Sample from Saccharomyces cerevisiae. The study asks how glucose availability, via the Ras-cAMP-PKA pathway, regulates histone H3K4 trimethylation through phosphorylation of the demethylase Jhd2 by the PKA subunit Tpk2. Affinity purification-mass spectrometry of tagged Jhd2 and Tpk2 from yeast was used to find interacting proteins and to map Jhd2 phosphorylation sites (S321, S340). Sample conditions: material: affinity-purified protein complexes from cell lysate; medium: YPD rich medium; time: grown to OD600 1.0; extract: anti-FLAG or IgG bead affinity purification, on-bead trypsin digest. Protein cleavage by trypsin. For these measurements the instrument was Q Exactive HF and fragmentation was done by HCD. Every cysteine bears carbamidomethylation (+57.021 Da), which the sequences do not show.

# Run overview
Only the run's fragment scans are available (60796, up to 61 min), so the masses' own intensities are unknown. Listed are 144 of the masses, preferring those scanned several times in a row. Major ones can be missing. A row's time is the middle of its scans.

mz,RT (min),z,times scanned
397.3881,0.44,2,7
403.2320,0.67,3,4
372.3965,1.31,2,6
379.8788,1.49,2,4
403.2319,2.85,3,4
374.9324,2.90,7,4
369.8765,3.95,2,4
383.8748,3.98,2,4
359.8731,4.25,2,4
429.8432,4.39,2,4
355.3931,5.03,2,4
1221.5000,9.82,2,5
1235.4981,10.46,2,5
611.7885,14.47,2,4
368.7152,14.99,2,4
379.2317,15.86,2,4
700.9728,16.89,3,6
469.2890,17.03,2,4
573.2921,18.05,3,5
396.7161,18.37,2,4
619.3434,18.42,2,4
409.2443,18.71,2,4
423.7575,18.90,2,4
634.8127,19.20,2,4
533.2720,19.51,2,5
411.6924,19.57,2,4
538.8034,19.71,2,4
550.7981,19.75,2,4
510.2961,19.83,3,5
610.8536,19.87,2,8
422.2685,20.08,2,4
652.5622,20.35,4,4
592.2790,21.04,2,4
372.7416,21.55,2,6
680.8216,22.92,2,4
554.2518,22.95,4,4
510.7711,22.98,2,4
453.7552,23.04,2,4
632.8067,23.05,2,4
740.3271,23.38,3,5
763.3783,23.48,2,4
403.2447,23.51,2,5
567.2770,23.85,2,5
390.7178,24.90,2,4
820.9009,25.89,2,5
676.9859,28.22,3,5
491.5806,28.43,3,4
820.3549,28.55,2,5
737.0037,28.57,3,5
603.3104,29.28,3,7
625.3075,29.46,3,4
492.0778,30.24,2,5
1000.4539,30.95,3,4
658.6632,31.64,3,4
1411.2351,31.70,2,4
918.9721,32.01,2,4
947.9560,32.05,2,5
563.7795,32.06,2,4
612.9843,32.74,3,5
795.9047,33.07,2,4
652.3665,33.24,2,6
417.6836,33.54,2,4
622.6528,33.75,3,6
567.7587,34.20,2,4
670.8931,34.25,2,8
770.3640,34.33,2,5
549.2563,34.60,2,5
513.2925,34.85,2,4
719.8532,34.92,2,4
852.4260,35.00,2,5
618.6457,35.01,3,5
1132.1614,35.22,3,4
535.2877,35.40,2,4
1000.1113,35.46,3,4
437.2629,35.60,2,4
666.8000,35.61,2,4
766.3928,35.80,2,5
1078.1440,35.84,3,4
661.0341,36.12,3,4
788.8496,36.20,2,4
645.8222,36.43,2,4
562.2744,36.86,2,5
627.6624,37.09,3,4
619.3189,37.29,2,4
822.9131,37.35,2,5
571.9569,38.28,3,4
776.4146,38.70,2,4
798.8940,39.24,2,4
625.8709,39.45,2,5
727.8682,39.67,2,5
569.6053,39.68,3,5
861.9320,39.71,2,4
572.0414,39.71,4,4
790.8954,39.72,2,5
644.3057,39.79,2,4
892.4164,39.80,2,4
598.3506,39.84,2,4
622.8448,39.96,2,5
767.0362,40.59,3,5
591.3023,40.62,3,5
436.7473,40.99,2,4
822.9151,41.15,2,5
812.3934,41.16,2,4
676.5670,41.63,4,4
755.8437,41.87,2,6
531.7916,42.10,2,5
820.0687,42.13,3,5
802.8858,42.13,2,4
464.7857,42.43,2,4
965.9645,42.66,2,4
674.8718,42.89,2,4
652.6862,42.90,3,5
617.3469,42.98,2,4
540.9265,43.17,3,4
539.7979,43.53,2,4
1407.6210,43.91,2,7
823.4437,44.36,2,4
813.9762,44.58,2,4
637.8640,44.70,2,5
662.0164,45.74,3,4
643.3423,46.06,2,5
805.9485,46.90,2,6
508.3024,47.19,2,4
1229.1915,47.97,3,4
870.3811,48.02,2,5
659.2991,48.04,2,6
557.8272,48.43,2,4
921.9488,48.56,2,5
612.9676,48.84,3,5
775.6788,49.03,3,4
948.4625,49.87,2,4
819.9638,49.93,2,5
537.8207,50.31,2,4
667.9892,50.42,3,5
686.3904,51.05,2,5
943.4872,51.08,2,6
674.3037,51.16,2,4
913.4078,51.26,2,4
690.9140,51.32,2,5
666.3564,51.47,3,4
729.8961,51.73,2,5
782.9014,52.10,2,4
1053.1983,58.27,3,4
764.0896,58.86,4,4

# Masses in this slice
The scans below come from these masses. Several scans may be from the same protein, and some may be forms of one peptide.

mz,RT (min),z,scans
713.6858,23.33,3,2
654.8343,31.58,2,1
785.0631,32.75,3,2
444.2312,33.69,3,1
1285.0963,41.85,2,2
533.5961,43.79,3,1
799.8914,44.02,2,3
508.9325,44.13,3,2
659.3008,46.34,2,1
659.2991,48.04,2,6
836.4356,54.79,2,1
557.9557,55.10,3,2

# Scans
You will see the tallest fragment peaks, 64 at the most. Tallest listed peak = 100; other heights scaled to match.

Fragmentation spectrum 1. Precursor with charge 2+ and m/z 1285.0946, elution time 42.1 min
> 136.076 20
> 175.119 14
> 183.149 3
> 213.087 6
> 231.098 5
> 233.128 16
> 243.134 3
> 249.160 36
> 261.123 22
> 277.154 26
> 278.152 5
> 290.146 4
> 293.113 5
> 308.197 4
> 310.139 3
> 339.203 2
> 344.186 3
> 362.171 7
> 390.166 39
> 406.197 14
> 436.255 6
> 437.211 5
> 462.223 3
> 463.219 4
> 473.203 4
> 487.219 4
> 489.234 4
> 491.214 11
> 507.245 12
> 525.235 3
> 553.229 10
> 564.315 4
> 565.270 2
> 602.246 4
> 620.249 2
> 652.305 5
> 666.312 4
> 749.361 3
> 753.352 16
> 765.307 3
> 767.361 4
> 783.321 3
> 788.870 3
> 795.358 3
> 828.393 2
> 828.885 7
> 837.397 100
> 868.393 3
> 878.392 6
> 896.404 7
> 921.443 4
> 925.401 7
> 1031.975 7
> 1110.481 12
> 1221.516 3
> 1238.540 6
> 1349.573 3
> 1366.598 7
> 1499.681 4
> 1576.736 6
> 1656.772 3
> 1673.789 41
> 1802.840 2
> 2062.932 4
Ranked matches:
1. YIETPYEPPIQQGQGDTSQFDR	very high, 99%
Protein: cAMP-dependent protein kinase type 3 (TPK3, P05986)
Ion assignments:
136.076,Y immonium
175.119,y1
213.087,ET-18 internal
231.098,ET internal
233.128,PY-28 internal
243.134,IE internal
249.160,a2
261.123,PY internal
277.154,b2
290.146,y2
293.113,YE internal
308.197,PPI internal
339.203,PIQ internal
362.171,TPY internal
390.166,PYE internal
406.197,b3
436.255,PPIQ internal
437.211,y3
487.219,PYEP internal
489.234,b4-18
491.214,ETPY internal
507.245,b4
564.315,PPIQQ internal
565.270,y4
652.305,y5
753.352,y6
767.361,b6
788.870,y14^2
828.393,y15-18^2
828.885,y15-17^2
837.397,y15^2
878.392,b7-18
896.404,b7
925.401,y8
1031.975,y18^2
1110.481,y10
1221.516,y11-17
1238.540,y11
1349.573,y12-17
1366.598,y12
1576.736,y14
1656.772,y15-17
1673.789,y15
1802.840,y16
2062.932,y18

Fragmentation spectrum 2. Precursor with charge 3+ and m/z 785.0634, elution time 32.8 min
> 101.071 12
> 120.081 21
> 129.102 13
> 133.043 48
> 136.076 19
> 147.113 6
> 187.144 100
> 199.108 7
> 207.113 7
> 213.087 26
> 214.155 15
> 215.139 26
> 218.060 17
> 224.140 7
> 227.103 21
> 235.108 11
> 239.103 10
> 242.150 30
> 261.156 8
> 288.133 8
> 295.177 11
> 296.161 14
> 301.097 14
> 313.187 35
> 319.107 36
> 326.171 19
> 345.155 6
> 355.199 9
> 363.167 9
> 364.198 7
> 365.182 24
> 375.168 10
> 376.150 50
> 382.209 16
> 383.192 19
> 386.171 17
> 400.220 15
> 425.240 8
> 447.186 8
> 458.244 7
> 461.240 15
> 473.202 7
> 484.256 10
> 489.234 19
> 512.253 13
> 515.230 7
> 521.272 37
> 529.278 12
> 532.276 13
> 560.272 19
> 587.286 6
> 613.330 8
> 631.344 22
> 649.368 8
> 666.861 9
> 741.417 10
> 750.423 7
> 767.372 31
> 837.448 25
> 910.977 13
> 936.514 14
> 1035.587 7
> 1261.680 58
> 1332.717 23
Ranked matches:
1. TLCGTPDYIAPEVVSTKPYNK	very high, 99%
Protein: cAMP-dependent protein kinase type 3 (TPK3, P05986) (or a close relative)
Ion assignments:
129.102,y1-18
133.043,C(cam) immonium
136.076,Y immonium
147.113,y1
187.144,a2
215.139,b2
261.156,y2
301.097,CGT-18 internal
319.107,CGT internal
326.171,PEV internal
375.168,b3
376.150,PDY internal
425.240,PEVV internal
489.234,PDYI internal
515.230,b5-18
521.272,y4
560.272,PDYIA internal
631.344,y11^2
649.368,y5
666.861,y12^2
750.423,y6
837.448,y7
910.977,y16^2
936.514,y8
1035.587,y9
1261.680,y11
1332.717,y12

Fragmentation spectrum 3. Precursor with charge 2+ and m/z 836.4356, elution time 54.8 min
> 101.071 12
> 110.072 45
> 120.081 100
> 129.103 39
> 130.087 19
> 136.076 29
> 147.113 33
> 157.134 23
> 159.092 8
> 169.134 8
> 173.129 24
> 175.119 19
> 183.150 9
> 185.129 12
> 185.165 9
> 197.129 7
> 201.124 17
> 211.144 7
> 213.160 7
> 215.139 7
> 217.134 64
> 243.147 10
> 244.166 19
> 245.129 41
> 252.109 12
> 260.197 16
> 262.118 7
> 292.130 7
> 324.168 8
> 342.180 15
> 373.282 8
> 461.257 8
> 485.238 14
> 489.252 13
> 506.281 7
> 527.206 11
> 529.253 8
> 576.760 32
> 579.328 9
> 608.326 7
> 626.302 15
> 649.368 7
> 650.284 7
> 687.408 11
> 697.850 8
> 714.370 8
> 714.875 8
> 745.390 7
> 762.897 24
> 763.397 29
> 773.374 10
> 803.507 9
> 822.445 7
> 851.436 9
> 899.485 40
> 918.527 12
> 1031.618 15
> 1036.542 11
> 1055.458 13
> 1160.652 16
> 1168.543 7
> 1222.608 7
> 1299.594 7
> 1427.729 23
Ranked matches:
1. FPPFFHPDAQDLLK	high, 90%
Protein: cAMP-dependent protein kinase type 3 (TPK3, P05986)
Ion assignments:
101.071,Q immonium
110.072,H immonium
120.081,F immonium
129.103,y1-18
130.087,y1-17
147.113,y1
217.134,a2
245.129,b2
260.197,y2
324.168,b3-18
342.180,b3
373.282,y3
461.257,a4
489.252,b4
529.253,PFFH internal
687.408,y6
714.370,y12^2
714.875,y12^2 M+1
762.897,y13^2
763.397,y13^2 M+1
773.374,b6
899.485,y8
1036.542,y9
1299.594,b11
1427.729,y12

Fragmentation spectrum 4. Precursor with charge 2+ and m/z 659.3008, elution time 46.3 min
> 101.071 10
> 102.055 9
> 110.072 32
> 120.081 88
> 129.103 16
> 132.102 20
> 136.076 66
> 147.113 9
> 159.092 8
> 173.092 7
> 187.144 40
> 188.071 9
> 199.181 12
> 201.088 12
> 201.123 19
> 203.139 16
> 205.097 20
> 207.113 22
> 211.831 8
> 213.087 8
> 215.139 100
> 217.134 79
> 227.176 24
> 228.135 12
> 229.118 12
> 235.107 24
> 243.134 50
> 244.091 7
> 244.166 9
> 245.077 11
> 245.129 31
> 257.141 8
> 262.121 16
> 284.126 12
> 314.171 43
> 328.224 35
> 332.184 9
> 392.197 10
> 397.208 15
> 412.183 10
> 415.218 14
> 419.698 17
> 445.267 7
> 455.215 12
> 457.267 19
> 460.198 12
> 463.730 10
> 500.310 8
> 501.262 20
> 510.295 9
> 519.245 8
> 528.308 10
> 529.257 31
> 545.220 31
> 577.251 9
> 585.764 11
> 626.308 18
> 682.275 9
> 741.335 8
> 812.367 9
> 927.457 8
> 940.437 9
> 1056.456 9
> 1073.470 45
Against scan 3, this peptide measures about 354.27 Da lighter. Shared peaks include that scan's b2. Moved by the same mass, divided by the ion's charge: scan 3's y8 to 545.220 (y5 here), y9 to 682.275 (y6 here), y12 to 1073.470 (y9 here), y13^2 to 585.764 (y10^2 here).
Ranked matches:
1. FPPFFHPDAQD	low, 55%
2. something unlisted	low, 45%
Protein: cAMP-dependent protein kinase type 3 (TPK3, P05986), if the peptide is right
Ion assignments:
101.071,Q immonium
110.072,H immonium
120.081,F immonium
217.134,a2
244.091,y2-18
245.077,y2-17
245.129,b2
284.126,PDA internal
392.197,PFF internal
412.183,PDAQ internal
529.257,PFFH internal
545.220,y5
577.251,y10-17^2
585.764,y10^2
626.308,PPFFH internal
682.275,y6
741.335,PFFHPD internal
1073.470,y9

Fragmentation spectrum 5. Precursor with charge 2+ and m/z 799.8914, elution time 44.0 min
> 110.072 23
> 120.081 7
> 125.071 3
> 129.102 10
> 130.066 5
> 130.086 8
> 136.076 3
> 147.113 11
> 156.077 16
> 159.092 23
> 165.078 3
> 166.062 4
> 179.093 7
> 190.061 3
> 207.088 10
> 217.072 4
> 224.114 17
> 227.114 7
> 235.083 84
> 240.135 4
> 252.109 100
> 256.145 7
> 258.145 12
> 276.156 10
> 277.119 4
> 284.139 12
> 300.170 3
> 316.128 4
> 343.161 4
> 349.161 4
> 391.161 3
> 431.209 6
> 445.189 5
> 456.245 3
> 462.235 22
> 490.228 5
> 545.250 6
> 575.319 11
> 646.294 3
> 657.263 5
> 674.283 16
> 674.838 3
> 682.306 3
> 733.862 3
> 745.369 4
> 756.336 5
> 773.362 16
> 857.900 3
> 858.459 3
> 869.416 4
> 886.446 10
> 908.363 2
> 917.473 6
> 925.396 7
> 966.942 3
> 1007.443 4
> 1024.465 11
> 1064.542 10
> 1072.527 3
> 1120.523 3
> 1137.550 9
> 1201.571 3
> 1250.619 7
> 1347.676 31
Ranked matches:
1. NHPWFNEVIWEK	very high, 99%
Protein: cAMP-dependent protein kinase type 3 (TPK3, P05986)
Ion assignments:
110.072,H immonium
120.081,F immonium
129.102,y1-18
130.086,y1-17
147.113,y1
159.092,W immonium
224.114,a2
235.083,b2-17
252.109,b2
256.145,PW-28 internal
258.145,y2-18
276.156,y2
284.139,PW internal
300.170,IW internal
316.128,WE internal
343.161,NEV internal
349.161,b3
391.161,FNE internal
431.209,PWF internal
456.245,NEVI internal
462.235,y3
490.228,FNEV internal
545.250,PWFN internal
575.319,y4
682.306,b5
733.862,y11-18^2
773.362,PWFNEV internal
908.363,b7-17
917.473,y7
925.396,b7
1007.443,b8-17
1024.465,b8
1064.542,y8
1120.523,b9-17
1137.550,b9
1250.619,y9
1347.676,y10

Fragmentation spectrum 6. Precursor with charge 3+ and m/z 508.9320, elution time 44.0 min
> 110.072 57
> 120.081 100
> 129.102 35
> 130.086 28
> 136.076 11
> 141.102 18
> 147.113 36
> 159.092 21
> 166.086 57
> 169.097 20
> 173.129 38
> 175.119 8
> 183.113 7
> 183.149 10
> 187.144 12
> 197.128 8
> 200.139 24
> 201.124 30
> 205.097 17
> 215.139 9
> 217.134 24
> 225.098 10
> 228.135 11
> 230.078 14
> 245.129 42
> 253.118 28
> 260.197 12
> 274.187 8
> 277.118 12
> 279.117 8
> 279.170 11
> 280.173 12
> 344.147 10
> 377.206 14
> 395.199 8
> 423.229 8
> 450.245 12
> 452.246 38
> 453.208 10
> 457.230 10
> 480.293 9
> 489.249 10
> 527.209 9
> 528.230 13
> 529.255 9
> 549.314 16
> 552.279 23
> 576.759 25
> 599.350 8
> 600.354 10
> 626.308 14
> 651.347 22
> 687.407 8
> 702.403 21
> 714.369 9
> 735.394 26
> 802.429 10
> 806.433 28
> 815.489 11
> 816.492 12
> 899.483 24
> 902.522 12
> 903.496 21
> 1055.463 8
Relative to scan 3, the neutral mass is about 147.08 Da lighter. Shared peaks include that scan's y1, y2, y6, y8 and y12^2.
Ranked matches:
1. PPFFHPDAQDLLK	very high, 98%
Protein: cAMP-dependent protein kinase type 3 (TPK3, P05986)
Ion assignments:
110.072,H immonium
120.081,F immonium
129.102,y1-18
130.086,y1-17
147.113,y1
187.144,y3^2
260.197,y2
450.245,y8^2
489.249,b4
527.209,PDAQD internal
529.255,PFFH internal
576.759,b10^2
626.308,b5
687.407,y6
714.369,y12^2
802.429,y7
899.483,y8

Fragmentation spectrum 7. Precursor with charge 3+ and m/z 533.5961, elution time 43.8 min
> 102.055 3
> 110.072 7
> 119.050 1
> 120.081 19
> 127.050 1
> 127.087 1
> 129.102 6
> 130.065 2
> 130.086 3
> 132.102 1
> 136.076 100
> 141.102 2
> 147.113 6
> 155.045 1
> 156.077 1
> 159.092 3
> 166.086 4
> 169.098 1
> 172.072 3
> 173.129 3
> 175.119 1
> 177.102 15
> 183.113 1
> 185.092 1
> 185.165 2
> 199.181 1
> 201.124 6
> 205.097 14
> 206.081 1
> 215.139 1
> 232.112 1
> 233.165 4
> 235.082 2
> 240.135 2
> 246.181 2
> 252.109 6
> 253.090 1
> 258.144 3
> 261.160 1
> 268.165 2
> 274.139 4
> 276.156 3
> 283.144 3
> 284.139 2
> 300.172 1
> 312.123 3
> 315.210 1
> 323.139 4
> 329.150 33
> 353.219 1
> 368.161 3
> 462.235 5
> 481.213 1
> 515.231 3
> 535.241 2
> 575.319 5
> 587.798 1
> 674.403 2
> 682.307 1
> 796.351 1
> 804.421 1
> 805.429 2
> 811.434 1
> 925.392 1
Same neutral mass as scan 5, at another charge and at about the same time. The peaks in common include scan 5's b2, b5, b7, y1, y2, y3 and y4.
Ranked matches:
1. NHPWFNEVIWEK	very high, 99%
Protein: cAMP-dependent protein kinase type 3 (TPK3, P05986)
Ion assignments:
102.055,E immonium
110.072,H immonium
120.081,F immonium
129.102,y1-18
130.086,y1-17
147.113,y1
159.092,W immonium
235.082,b2-17
252.109,b2
258.144,y2-18
276.156,y2
462.235,y3
535.241,b4
575.319,y4
682.307,b5
796.351,b6
925.392,b7

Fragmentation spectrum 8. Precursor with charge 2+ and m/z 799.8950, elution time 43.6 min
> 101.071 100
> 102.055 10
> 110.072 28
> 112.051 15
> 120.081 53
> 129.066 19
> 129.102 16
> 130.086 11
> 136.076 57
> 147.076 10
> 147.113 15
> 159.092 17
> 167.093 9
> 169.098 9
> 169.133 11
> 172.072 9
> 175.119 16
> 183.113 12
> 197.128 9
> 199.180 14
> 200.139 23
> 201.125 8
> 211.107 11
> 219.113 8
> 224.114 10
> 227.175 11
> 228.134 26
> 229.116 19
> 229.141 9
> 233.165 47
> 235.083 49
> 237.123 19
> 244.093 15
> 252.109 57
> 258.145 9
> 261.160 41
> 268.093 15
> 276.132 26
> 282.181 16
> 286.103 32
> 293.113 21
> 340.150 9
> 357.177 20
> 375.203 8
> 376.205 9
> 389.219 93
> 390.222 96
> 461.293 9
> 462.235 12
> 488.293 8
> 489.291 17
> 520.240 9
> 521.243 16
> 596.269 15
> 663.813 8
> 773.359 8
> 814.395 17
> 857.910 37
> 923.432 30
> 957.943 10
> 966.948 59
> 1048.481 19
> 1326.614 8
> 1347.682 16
The same precursor as scan 5 and at about the same time. The peaks in common include that scan's b2, y1, y3 and y10.
Ranked matches:
1. NHPWFNEVIWEK	high, 90%
Protein: cAMP-dependent protein kinase type 3 (TPK3, P05986)
Ion assignments:
102.055,E immonium
110.072,H immonium
120.081,F immonium
129.102,y1-18
130.086,y1-17
147.113,y1
159.092,W immonium
224.114,a2
235.083,b2-17
252.109,b2
258.145,y2-18
462.235,y3
1347.682,y10

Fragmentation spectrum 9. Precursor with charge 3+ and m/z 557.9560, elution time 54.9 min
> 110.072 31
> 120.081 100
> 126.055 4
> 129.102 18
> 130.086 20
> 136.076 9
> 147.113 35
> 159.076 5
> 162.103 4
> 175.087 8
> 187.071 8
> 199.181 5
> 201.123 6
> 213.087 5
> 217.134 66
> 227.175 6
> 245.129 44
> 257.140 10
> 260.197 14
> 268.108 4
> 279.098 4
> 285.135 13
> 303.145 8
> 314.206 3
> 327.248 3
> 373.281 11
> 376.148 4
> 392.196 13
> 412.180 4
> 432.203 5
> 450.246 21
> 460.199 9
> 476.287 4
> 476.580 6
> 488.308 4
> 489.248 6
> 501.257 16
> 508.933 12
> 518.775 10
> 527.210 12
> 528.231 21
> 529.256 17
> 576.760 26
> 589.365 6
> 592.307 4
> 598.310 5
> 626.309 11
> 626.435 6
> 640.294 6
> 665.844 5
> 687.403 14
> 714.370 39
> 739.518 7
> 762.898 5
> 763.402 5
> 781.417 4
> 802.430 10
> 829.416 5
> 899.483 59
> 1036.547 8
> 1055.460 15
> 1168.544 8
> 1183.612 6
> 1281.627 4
The same neutral mass as scan 3, at another charge and at about the same time. Recurring here: scan 3's y1, y2, y3, y6, y8, y9, y12^2 and y13^2.
Ranked matches:
1. FPPFFHPDAQDLLK	very high, 99%
Protein: cAMP-dependent protein kinase type 3 (TPK3, P05986)
Ion assignments:
110.072,H immonium
120.081,F immonium
129.102,y1-18
130.086,y1-17
147.113,y1
159.076,DA-28 internal
187.071,DA internal
199.181,LL-28 internal
213.087,PD internal
217.134,a2
227.175,LL internal
245.129,b2
257.140,FH-28 internal
260.197,y2
285.135,FH internal
373.281,y3
392.196,PFF internal
412.180,PDAQ internal
432.203,FFH internal
450.246,y8^2
476.580,y12^3
488.308,y4
489.248,b4
508.933,y13^3
518.775,y9^2
527.210,PDAQD internal
529.256,PFFH internal
592.307,y10^2
626.309,PPFFH internal
640.294,PDAQDL internal
665.844,y11^2
687.403,y6
714.370,y12^2
762.898,y13^2
763.402,y13^2 M+1
802.430,y7
899.483,y8
1036.547,y9
1183.612,y10

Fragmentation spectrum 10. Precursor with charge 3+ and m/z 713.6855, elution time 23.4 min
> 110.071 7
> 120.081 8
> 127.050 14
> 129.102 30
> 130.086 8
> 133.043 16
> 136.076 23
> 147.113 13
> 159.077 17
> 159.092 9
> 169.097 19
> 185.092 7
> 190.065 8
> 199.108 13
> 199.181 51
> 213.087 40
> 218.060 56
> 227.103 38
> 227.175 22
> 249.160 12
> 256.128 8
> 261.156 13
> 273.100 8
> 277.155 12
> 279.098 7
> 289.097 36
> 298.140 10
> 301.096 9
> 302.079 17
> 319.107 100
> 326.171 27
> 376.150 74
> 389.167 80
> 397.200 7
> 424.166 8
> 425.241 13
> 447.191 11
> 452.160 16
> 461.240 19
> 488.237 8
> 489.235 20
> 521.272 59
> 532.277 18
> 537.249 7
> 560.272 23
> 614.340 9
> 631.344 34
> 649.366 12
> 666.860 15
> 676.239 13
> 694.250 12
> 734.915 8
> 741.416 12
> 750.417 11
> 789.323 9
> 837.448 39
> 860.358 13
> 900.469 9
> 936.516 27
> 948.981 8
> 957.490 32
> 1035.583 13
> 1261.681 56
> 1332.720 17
Relative to scan 2, the neutral mass is about 214.13 Da lighter. Shared peaks include that scan's y6, y7, y8, y9, y11, y11^2, y12 and y12^2.
Ranked matches:
1. CGTPDYIAPEVVSTKPYNK	very high, 99%
Protein: cAMP-dependent protein kinase type 3 (TPK3, P05986) (or a close relative)
Ion assignments:
129.102,y1-18
130.086,y1-17
133.043,a1
136.076,Y immonium
147.113,y1
159.077,GT internal
169.097,AP internal
185.092,PD-28 internal
190.065,a2
199.108,TP internal
213.087,PD internal
218.060,b2
227.103,PE internal
249.160,YI-28 internal
256.128,GTP internal
261.156,y2
277.155,YI internal
279.098,DY internal
298.140,APE internal
301.096,b3-18
319.107,b3
326.171,PEV internal
376.150,PDY internal
425.241,PEVV internal
489.235,PDYI internal
521.272,y4
560.272,PDYIA internal
631.344,y11^2
649.366,y5
666.860,y12^2
676.239,b6-18
694.250,b6
750.417,y6
789.323,b7-18
837.448,y7
860.358,b8-18
936.516,y8
1035.583,y9
1261.681,y11
1332.720,y12

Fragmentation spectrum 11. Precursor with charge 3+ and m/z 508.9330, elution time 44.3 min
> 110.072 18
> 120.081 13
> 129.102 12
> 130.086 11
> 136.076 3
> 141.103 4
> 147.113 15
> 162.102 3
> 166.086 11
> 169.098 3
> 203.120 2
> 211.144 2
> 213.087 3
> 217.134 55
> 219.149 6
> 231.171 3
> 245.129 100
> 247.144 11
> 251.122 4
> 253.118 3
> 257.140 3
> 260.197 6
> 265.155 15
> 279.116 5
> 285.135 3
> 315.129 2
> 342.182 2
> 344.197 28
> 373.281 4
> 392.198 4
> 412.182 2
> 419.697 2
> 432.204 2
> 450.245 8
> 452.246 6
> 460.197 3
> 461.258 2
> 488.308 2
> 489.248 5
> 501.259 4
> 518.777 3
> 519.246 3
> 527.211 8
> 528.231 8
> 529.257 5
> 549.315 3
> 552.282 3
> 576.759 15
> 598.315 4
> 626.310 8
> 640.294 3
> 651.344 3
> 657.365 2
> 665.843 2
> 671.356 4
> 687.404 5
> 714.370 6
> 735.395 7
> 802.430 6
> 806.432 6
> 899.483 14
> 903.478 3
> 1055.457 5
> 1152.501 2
The same precursor as scan 6 and at about the same time. Recurring here: that scan's b10^2, y1, y2, y6, y7, y8, y8^2 and y12^2.
Ranked matches:
1. PPFFHPDAQDLLK	very high, 99%
Protein: cAMP-dependent protein kinase type 3 (TPK3, P05986)
Ion assignments:
110.072,H immonium
120.081,F immonium
129.102,y1-18
130.086,y1-17
147.113,y1
260.197,y2
315.129,DAQ internal
342.182,b3
373.281,y3
392.198,PFF internal
412.182,PDAQ internal
419.697,b7^2
432.204,FFH internal
450.245,y8^2
461.258,a4
488.308,y4
489.248,b4
518.777,y9^2
519.246,b9^2
527.211,PDAQD internal
529.257,PFFH internal
576.759,b10^2
598.315,a5
626.310,b5
640.294,PDAQDL internal
665.843,y11^2
687.404,y6
714.370,y12^2
802.430,y7
899.483,y8
1152.501,b10

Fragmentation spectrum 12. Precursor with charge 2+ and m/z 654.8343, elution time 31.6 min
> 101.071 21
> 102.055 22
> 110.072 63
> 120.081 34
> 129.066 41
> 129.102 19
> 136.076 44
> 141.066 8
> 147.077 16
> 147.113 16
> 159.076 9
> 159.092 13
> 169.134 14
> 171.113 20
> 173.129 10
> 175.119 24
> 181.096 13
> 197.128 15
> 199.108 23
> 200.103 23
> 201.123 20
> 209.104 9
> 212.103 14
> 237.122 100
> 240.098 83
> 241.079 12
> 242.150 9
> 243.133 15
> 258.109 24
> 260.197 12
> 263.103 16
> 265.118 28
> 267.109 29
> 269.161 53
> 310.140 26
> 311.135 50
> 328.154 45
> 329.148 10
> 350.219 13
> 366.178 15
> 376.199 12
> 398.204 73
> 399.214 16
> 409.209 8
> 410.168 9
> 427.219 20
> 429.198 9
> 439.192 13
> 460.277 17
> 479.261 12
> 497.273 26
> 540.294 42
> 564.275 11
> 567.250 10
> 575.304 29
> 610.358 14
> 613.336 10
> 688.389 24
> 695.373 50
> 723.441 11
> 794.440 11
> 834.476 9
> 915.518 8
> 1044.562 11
Ranked matches:
1. TYENILN(deam)AELK	high, 85%
2. something unlisted	very low, 15%
Protein: cAMP-dependent protein kinase type 3 (TPK3, P05986)
Ion assignments:
102.055,E immonium
129.102,y1-18
136.076,Y immonium
147.113,y1
237.122,a2
260.197,y2
265.118,b2
460.277,y4
575.304,y5
688.389,y6
915.518,y8
1044.562,y9

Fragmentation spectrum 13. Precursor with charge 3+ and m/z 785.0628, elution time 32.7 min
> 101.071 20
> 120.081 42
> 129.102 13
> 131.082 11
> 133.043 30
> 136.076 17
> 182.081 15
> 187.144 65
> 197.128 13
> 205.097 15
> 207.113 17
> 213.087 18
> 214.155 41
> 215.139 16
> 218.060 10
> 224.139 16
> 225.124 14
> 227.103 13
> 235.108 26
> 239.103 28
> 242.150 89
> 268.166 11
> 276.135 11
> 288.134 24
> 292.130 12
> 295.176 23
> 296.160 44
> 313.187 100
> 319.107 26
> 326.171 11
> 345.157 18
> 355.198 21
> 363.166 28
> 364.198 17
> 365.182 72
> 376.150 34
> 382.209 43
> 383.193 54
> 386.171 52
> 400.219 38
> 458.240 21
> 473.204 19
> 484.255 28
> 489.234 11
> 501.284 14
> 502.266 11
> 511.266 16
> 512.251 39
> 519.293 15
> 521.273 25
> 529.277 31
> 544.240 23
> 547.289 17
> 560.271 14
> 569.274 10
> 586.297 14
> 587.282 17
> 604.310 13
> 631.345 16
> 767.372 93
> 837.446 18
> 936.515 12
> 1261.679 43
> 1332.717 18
The same precursor as scan 2 and at about the same time. The peaks in common include that scan's b2, y4, y7, y8, y11, y11^2 and y12.
Ranked matches:
1. TLCGTPDYIAPEVVSTKPYNK	high, 90%
Protein: cAMP-dependent protein kinase type 3 (TPK3, P05986) (or a close relative)
Ion assignments:
129.102,y1-18
131.082,y2^2
133.043,C(cam) immonium
136.076,Y immonium
187.144,a2
197.128,b2-18
215.139,b2
521.273,y4
631.345,y11^2
837.446,y7
936.515,y8
1261.679,y11
1332.717,y12

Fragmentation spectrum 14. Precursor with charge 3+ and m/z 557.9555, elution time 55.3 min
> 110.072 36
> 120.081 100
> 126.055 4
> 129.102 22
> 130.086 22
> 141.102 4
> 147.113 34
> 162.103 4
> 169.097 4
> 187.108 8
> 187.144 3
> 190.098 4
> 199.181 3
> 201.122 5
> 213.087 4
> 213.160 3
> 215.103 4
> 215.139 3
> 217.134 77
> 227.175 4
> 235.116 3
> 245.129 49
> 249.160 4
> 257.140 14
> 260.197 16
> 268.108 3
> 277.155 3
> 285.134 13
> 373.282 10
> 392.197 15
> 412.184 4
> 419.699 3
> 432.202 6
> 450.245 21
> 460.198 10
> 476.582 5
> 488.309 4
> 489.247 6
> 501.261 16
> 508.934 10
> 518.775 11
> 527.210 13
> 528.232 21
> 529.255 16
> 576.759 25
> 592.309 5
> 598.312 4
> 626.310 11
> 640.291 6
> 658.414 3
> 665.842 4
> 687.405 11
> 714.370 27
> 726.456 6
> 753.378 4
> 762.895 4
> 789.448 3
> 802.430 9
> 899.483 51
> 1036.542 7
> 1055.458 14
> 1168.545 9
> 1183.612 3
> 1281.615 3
Same precursor as scan 9 and at about the same time. The peaks in common include that scan's y9^2, y10, y10^2, y11^2, y12^2, y12^3, y13^2 and y13^3.
Ranked matches:
1. FPPFFHPDAQDLLK	very high, 99%
Protein: cAMP-dependent protein kinase type 3 (TPK3, P05986)
Ion assignments:
110.072,H immonium
120.081,F immonium
129.102,y1-18
130.086,y1-17
147.113,y1
187.144,y3^2
199.181,LL-28 internal
213.087,PD internal
217.134,a2
227.175,LL internal
245.129,b2
257.140,FH-28 internal
260.197,y2
285.134,FH internal
373.282,y3
392.197,PFF internal
412.184,PDAQ internal
432.202,FFH internal
450.245,y8^2
476.582,y12^3
488.309,y4
489.247,b4
508.934,y13^3
518.775,y9^2
527.210,PDAQD internal
529.255,PFFH internal
592.309,y10^2
626.310,PPFFH internal
640.291,PDAQDL internal
665.842,y11^2
687.405,y6
714.370,y12^2
762.895,y13^2
802.430,y7
899.483,y8
1036.542,y9
1183.612,y10

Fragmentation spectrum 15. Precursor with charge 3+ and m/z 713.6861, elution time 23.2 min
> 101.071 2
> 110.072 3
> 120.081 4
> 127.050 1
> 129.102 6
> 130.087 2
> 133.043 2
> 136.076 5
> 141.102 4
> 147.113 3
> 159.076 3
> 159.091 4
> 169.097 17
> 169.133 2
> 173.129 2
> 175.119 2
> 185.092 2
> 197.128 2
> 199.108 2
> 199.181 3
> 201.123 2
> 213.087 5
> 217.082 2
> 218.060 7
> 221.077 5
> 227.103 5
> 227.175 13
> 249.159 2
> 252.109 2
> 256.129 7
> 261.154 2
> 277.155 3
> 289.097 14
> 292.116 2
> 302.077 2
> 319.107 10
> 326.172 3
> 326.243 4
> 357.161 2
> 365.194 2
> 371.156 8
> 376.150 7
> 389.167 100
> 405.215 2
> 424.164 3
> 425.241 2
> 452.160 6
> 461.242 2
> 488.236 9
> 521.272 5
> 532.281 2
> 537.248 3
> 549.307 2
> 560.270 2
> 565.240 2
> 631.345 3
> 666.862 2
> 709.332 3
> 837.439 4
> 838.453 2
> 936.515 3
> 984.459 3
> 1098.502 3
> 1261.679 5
The same precursor as scan 10 and at about the same time. Recurring here: scan 10's y1, y2, y4, y7, y8, y11, y11^2 and y12^2.
Ranked matches:
1. CGTPDYIAPEVVSTKPYNK	very high, 99%
Protein: cAMP-dependent protein kinase type 3 (TPK3, P05986) (or a close relative)
Ion assignments:
129.102,y1-18
130.087,y1-17
133.043,a1
136.076,Y immonium
147.113,y1
218.060,b2
261.154,y2
319.107,b3
521.272,y4
631.345,y11^2
666.862,y12^2
837.439,y7
936.515,y8
1261.679,y11

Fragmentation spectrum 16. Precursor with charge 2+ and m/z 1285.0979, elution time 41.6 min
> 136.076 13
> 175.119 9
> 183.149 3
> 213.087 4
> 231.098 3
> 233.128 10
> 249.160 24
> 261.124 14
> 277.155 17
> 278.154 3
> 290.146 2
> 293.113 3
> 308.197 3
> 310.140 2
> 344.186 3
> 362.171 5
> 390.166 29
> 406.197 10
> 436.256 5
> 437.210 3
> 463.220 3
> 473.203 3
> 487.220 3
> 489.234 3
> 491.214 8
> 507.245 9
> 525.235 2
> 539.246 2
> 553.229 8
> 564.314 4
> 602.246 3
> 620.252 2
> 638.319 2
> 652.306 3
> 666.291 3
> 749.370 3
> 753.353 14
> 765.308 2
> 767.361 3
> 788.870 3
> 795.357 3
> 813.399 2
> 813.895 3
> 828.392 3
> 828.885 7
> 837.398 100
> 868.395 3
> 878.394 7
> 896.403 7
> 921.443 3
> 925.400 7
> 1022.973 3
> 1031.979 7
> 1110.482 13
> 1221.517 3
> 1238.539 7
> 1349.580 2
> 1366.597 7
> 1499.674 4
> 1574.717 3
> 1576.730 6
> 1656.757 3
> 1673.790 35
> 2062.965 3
The same precursor as scan 1 and at about the same time. Recurring here: scan 1's y10, y11, y12, y14, y14^2, y15, y15^2 and y18^2.
Ranked matches:
1. YIETPYEPPIQQGQGDTSQFDR	very high, 99%
Protein: cAMP-dependent protein kinase type 3 (TPK3, P05986)
Ion assignments:
136.076,Y immonium
175.119,y1
213.087,ET-18 internal
231.098,ET internal
233.128,PY-28 internal
249.160,a2
261.124,PY internal
277.155,b2
290.146,y2
293.113,YE internal
308.197,PPI internal
362.171,TPY internal
390.166,PYE internal
406.197,b3
436.256,PPIQ internal
437.210,y3
487.220,PYEP internal
489.234,b4-18
491.214,ETPY internal
507.245,b4
564.314,PPIQQ internal
652.306,y5
753.353,y6
767.361,b6
788.870,y14^2
828.392,y15-18^2
828.885,y15-17^2
837.398,y15^2
878.394,b7-18
896.403,b7
925.400,y8
1022.973,y18-18^2
1031.979,y18^2
1110.482,y10
1221.517,y11-17
1238.539,y11
1349.580,y12-17
1366.597,y12
1576.730,y14
1656.757,y15-17
1673.790,y15

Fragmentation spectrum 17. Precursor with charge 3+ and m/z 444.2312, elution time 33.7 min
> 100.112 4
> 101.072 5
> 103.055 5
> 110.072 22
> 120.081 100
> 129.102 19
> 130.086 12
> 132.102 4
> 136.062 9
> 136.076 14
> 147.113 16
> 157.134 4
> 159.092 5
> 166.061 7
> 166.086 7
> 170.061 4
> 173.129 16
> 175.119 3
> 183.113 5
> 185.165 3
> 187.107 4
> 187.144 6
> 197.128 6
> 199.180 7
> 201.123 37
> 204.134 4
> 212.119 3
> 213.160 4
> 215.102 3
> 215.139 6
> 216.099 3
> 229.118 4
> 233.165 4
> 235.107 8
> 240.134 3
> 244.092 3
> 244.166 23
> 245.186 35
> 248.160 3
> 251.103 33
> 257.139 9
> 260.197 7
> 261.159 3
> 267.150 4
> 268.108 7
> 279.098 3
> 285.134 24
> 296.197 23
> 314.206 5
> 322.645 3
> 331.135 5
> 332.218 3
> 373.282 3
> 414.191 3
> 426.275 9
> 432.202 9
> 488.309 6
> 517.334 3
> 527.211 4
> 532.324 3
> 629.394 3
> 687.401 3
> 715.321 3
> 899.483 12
Against scan 6, the neutral mass is about 194.10 Da lighter. Shared peaks include that scan's y1, y2, y3^2, y6 and y8. Shifted by that mass: that scan's b5 to 432.202 (b3 here).
Ranked matches:
1. FFHPDAQDLLK	high, 95%
Protein: cAMP-dependent protein kinase type 3 (TPK3, P05986)
Ion assignments:
101.072,Q immonium
110.072,H immonium
120.081,F immonium
129.102,y1-18
130.086,y1-17
147.113,y1
187.144,y3^2
260.197,y2
267.150,a2
322.645,b5^2
373.282,y3
414.191,b3-18
432.202,b3
488.309,y4
527.211,PDAQD internal
687.401,y6
715.321,b6
899.483,y8

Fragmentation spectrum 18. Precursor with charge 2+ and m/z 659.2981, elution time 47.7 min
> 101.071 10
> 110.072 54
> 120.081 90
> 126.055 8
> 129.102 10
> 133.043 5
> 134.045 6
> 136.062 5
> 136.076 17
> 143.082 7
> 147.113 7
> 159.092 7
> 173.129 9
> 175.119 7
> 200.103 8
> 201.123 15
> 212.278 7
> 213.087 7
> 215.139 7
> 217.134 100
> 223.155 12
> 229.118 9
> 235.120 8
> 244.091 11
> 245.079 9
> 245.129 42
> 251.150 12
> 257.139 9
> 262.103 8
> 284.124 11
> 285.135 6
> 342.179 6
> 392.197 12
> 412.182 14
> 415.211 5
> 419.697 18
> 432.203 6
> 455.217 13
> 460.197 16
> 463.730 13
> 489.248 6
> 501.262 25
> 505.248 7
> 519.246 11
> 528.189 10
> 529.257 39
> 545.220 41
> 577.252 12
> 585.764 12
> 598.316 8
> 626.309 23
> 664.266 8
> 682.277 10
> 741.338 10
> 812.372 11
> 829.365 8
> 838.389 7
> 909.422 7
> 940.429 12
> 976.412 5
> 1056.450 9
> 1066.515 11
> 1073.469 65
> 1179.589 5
Relative to scan 14, the neutral mass is about 354.26 Da lighter. The peaks in common include scan 14's b2 and b4. Moved by the same mass, divided by the ion's charge: that scan's y4 to 134.045 (y1 here), y8 to 545.220 (y5 here), y9 to 682.277 (y6 here), y13^2 to 585.764 (y10^2 here).
Ranked matches:
1. FPPFFHPDAQD	very high, 99%
Protein: cAMP-dependent protein kinase type 3 (TPK3, P05986)
Ion assignments:
101.071,Q immonium
110.072,H immonium
120.081,F immonium
134.045,y1
200.103,AQ internal
213.087,PD internal
217.134,a2
235.120,HP internal
244.091,y2-18
245.079,y2-17
245.129,b2
257.139,FH-28 internal
262.103,y2
284.124,PDA internal
285.135,FH internal
342.179,b3
392.197,PFF internal
412.182,PDAQ internal
432.203,FFH internal
489.248,b4
528.189,y5-17
529.257,PFFH internal
545.220,y5
577.252,y10-17^2
585.764,y10^2
626.309,PPFFH internal
664.266,y6-18
682.277,y6
741.338,PFFHPD internal
976.412,y8
1056.450,y9-17
1073.469,y9

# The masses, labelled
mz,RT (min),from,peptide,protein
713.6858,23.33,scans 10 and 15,CGTPDYIAPEVVSTKPYNK,TPK3 (or a close relative)
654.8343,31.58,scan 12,TYENILN(deam)AELK,TPK3
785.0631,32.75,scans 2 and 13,TLCGTPDYIAPEVVSTKPYNK,TPK3 (or a close relative)
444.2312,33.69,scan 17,FFHPDAQDLLK,TPK3
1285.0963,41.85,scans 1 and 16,YIETPYEPPIQQGQGDTSQFDR,TPK3
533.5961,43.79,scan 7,NHPWFNEVIWEK,TPK3
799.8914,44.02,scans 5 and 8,NHPWFNEVIWEK,TPK3
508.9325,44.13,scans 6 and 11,PPFFHPDAQDLLK,TPK3
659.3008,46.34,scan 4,FPPFFHPDAQD (uncertain),"TPK3, if the peptide is right"
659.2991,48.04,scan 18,FPPFFHPDAQD,TPK3
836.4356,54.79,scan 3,FPPFFHPDAQDLLK,TPK3
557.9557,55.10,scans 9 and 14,FPPFFHPDAQDLLK,TPK3

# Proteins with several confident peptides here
- Scans 1, 2, 3, 5, 6, 7, 8, 9, 10, 11, 12, 13, 14, 15, 16, 17 and 18: 9 peptides of cAMP-dependent protein kinase type 3 (TPK3, P05986). These scans cover residues 242-262, 291-315, 338-349 and 354-375 of its 398 residues. 2 of the peptides could also come from a close relative. Scan 4 may belong here too.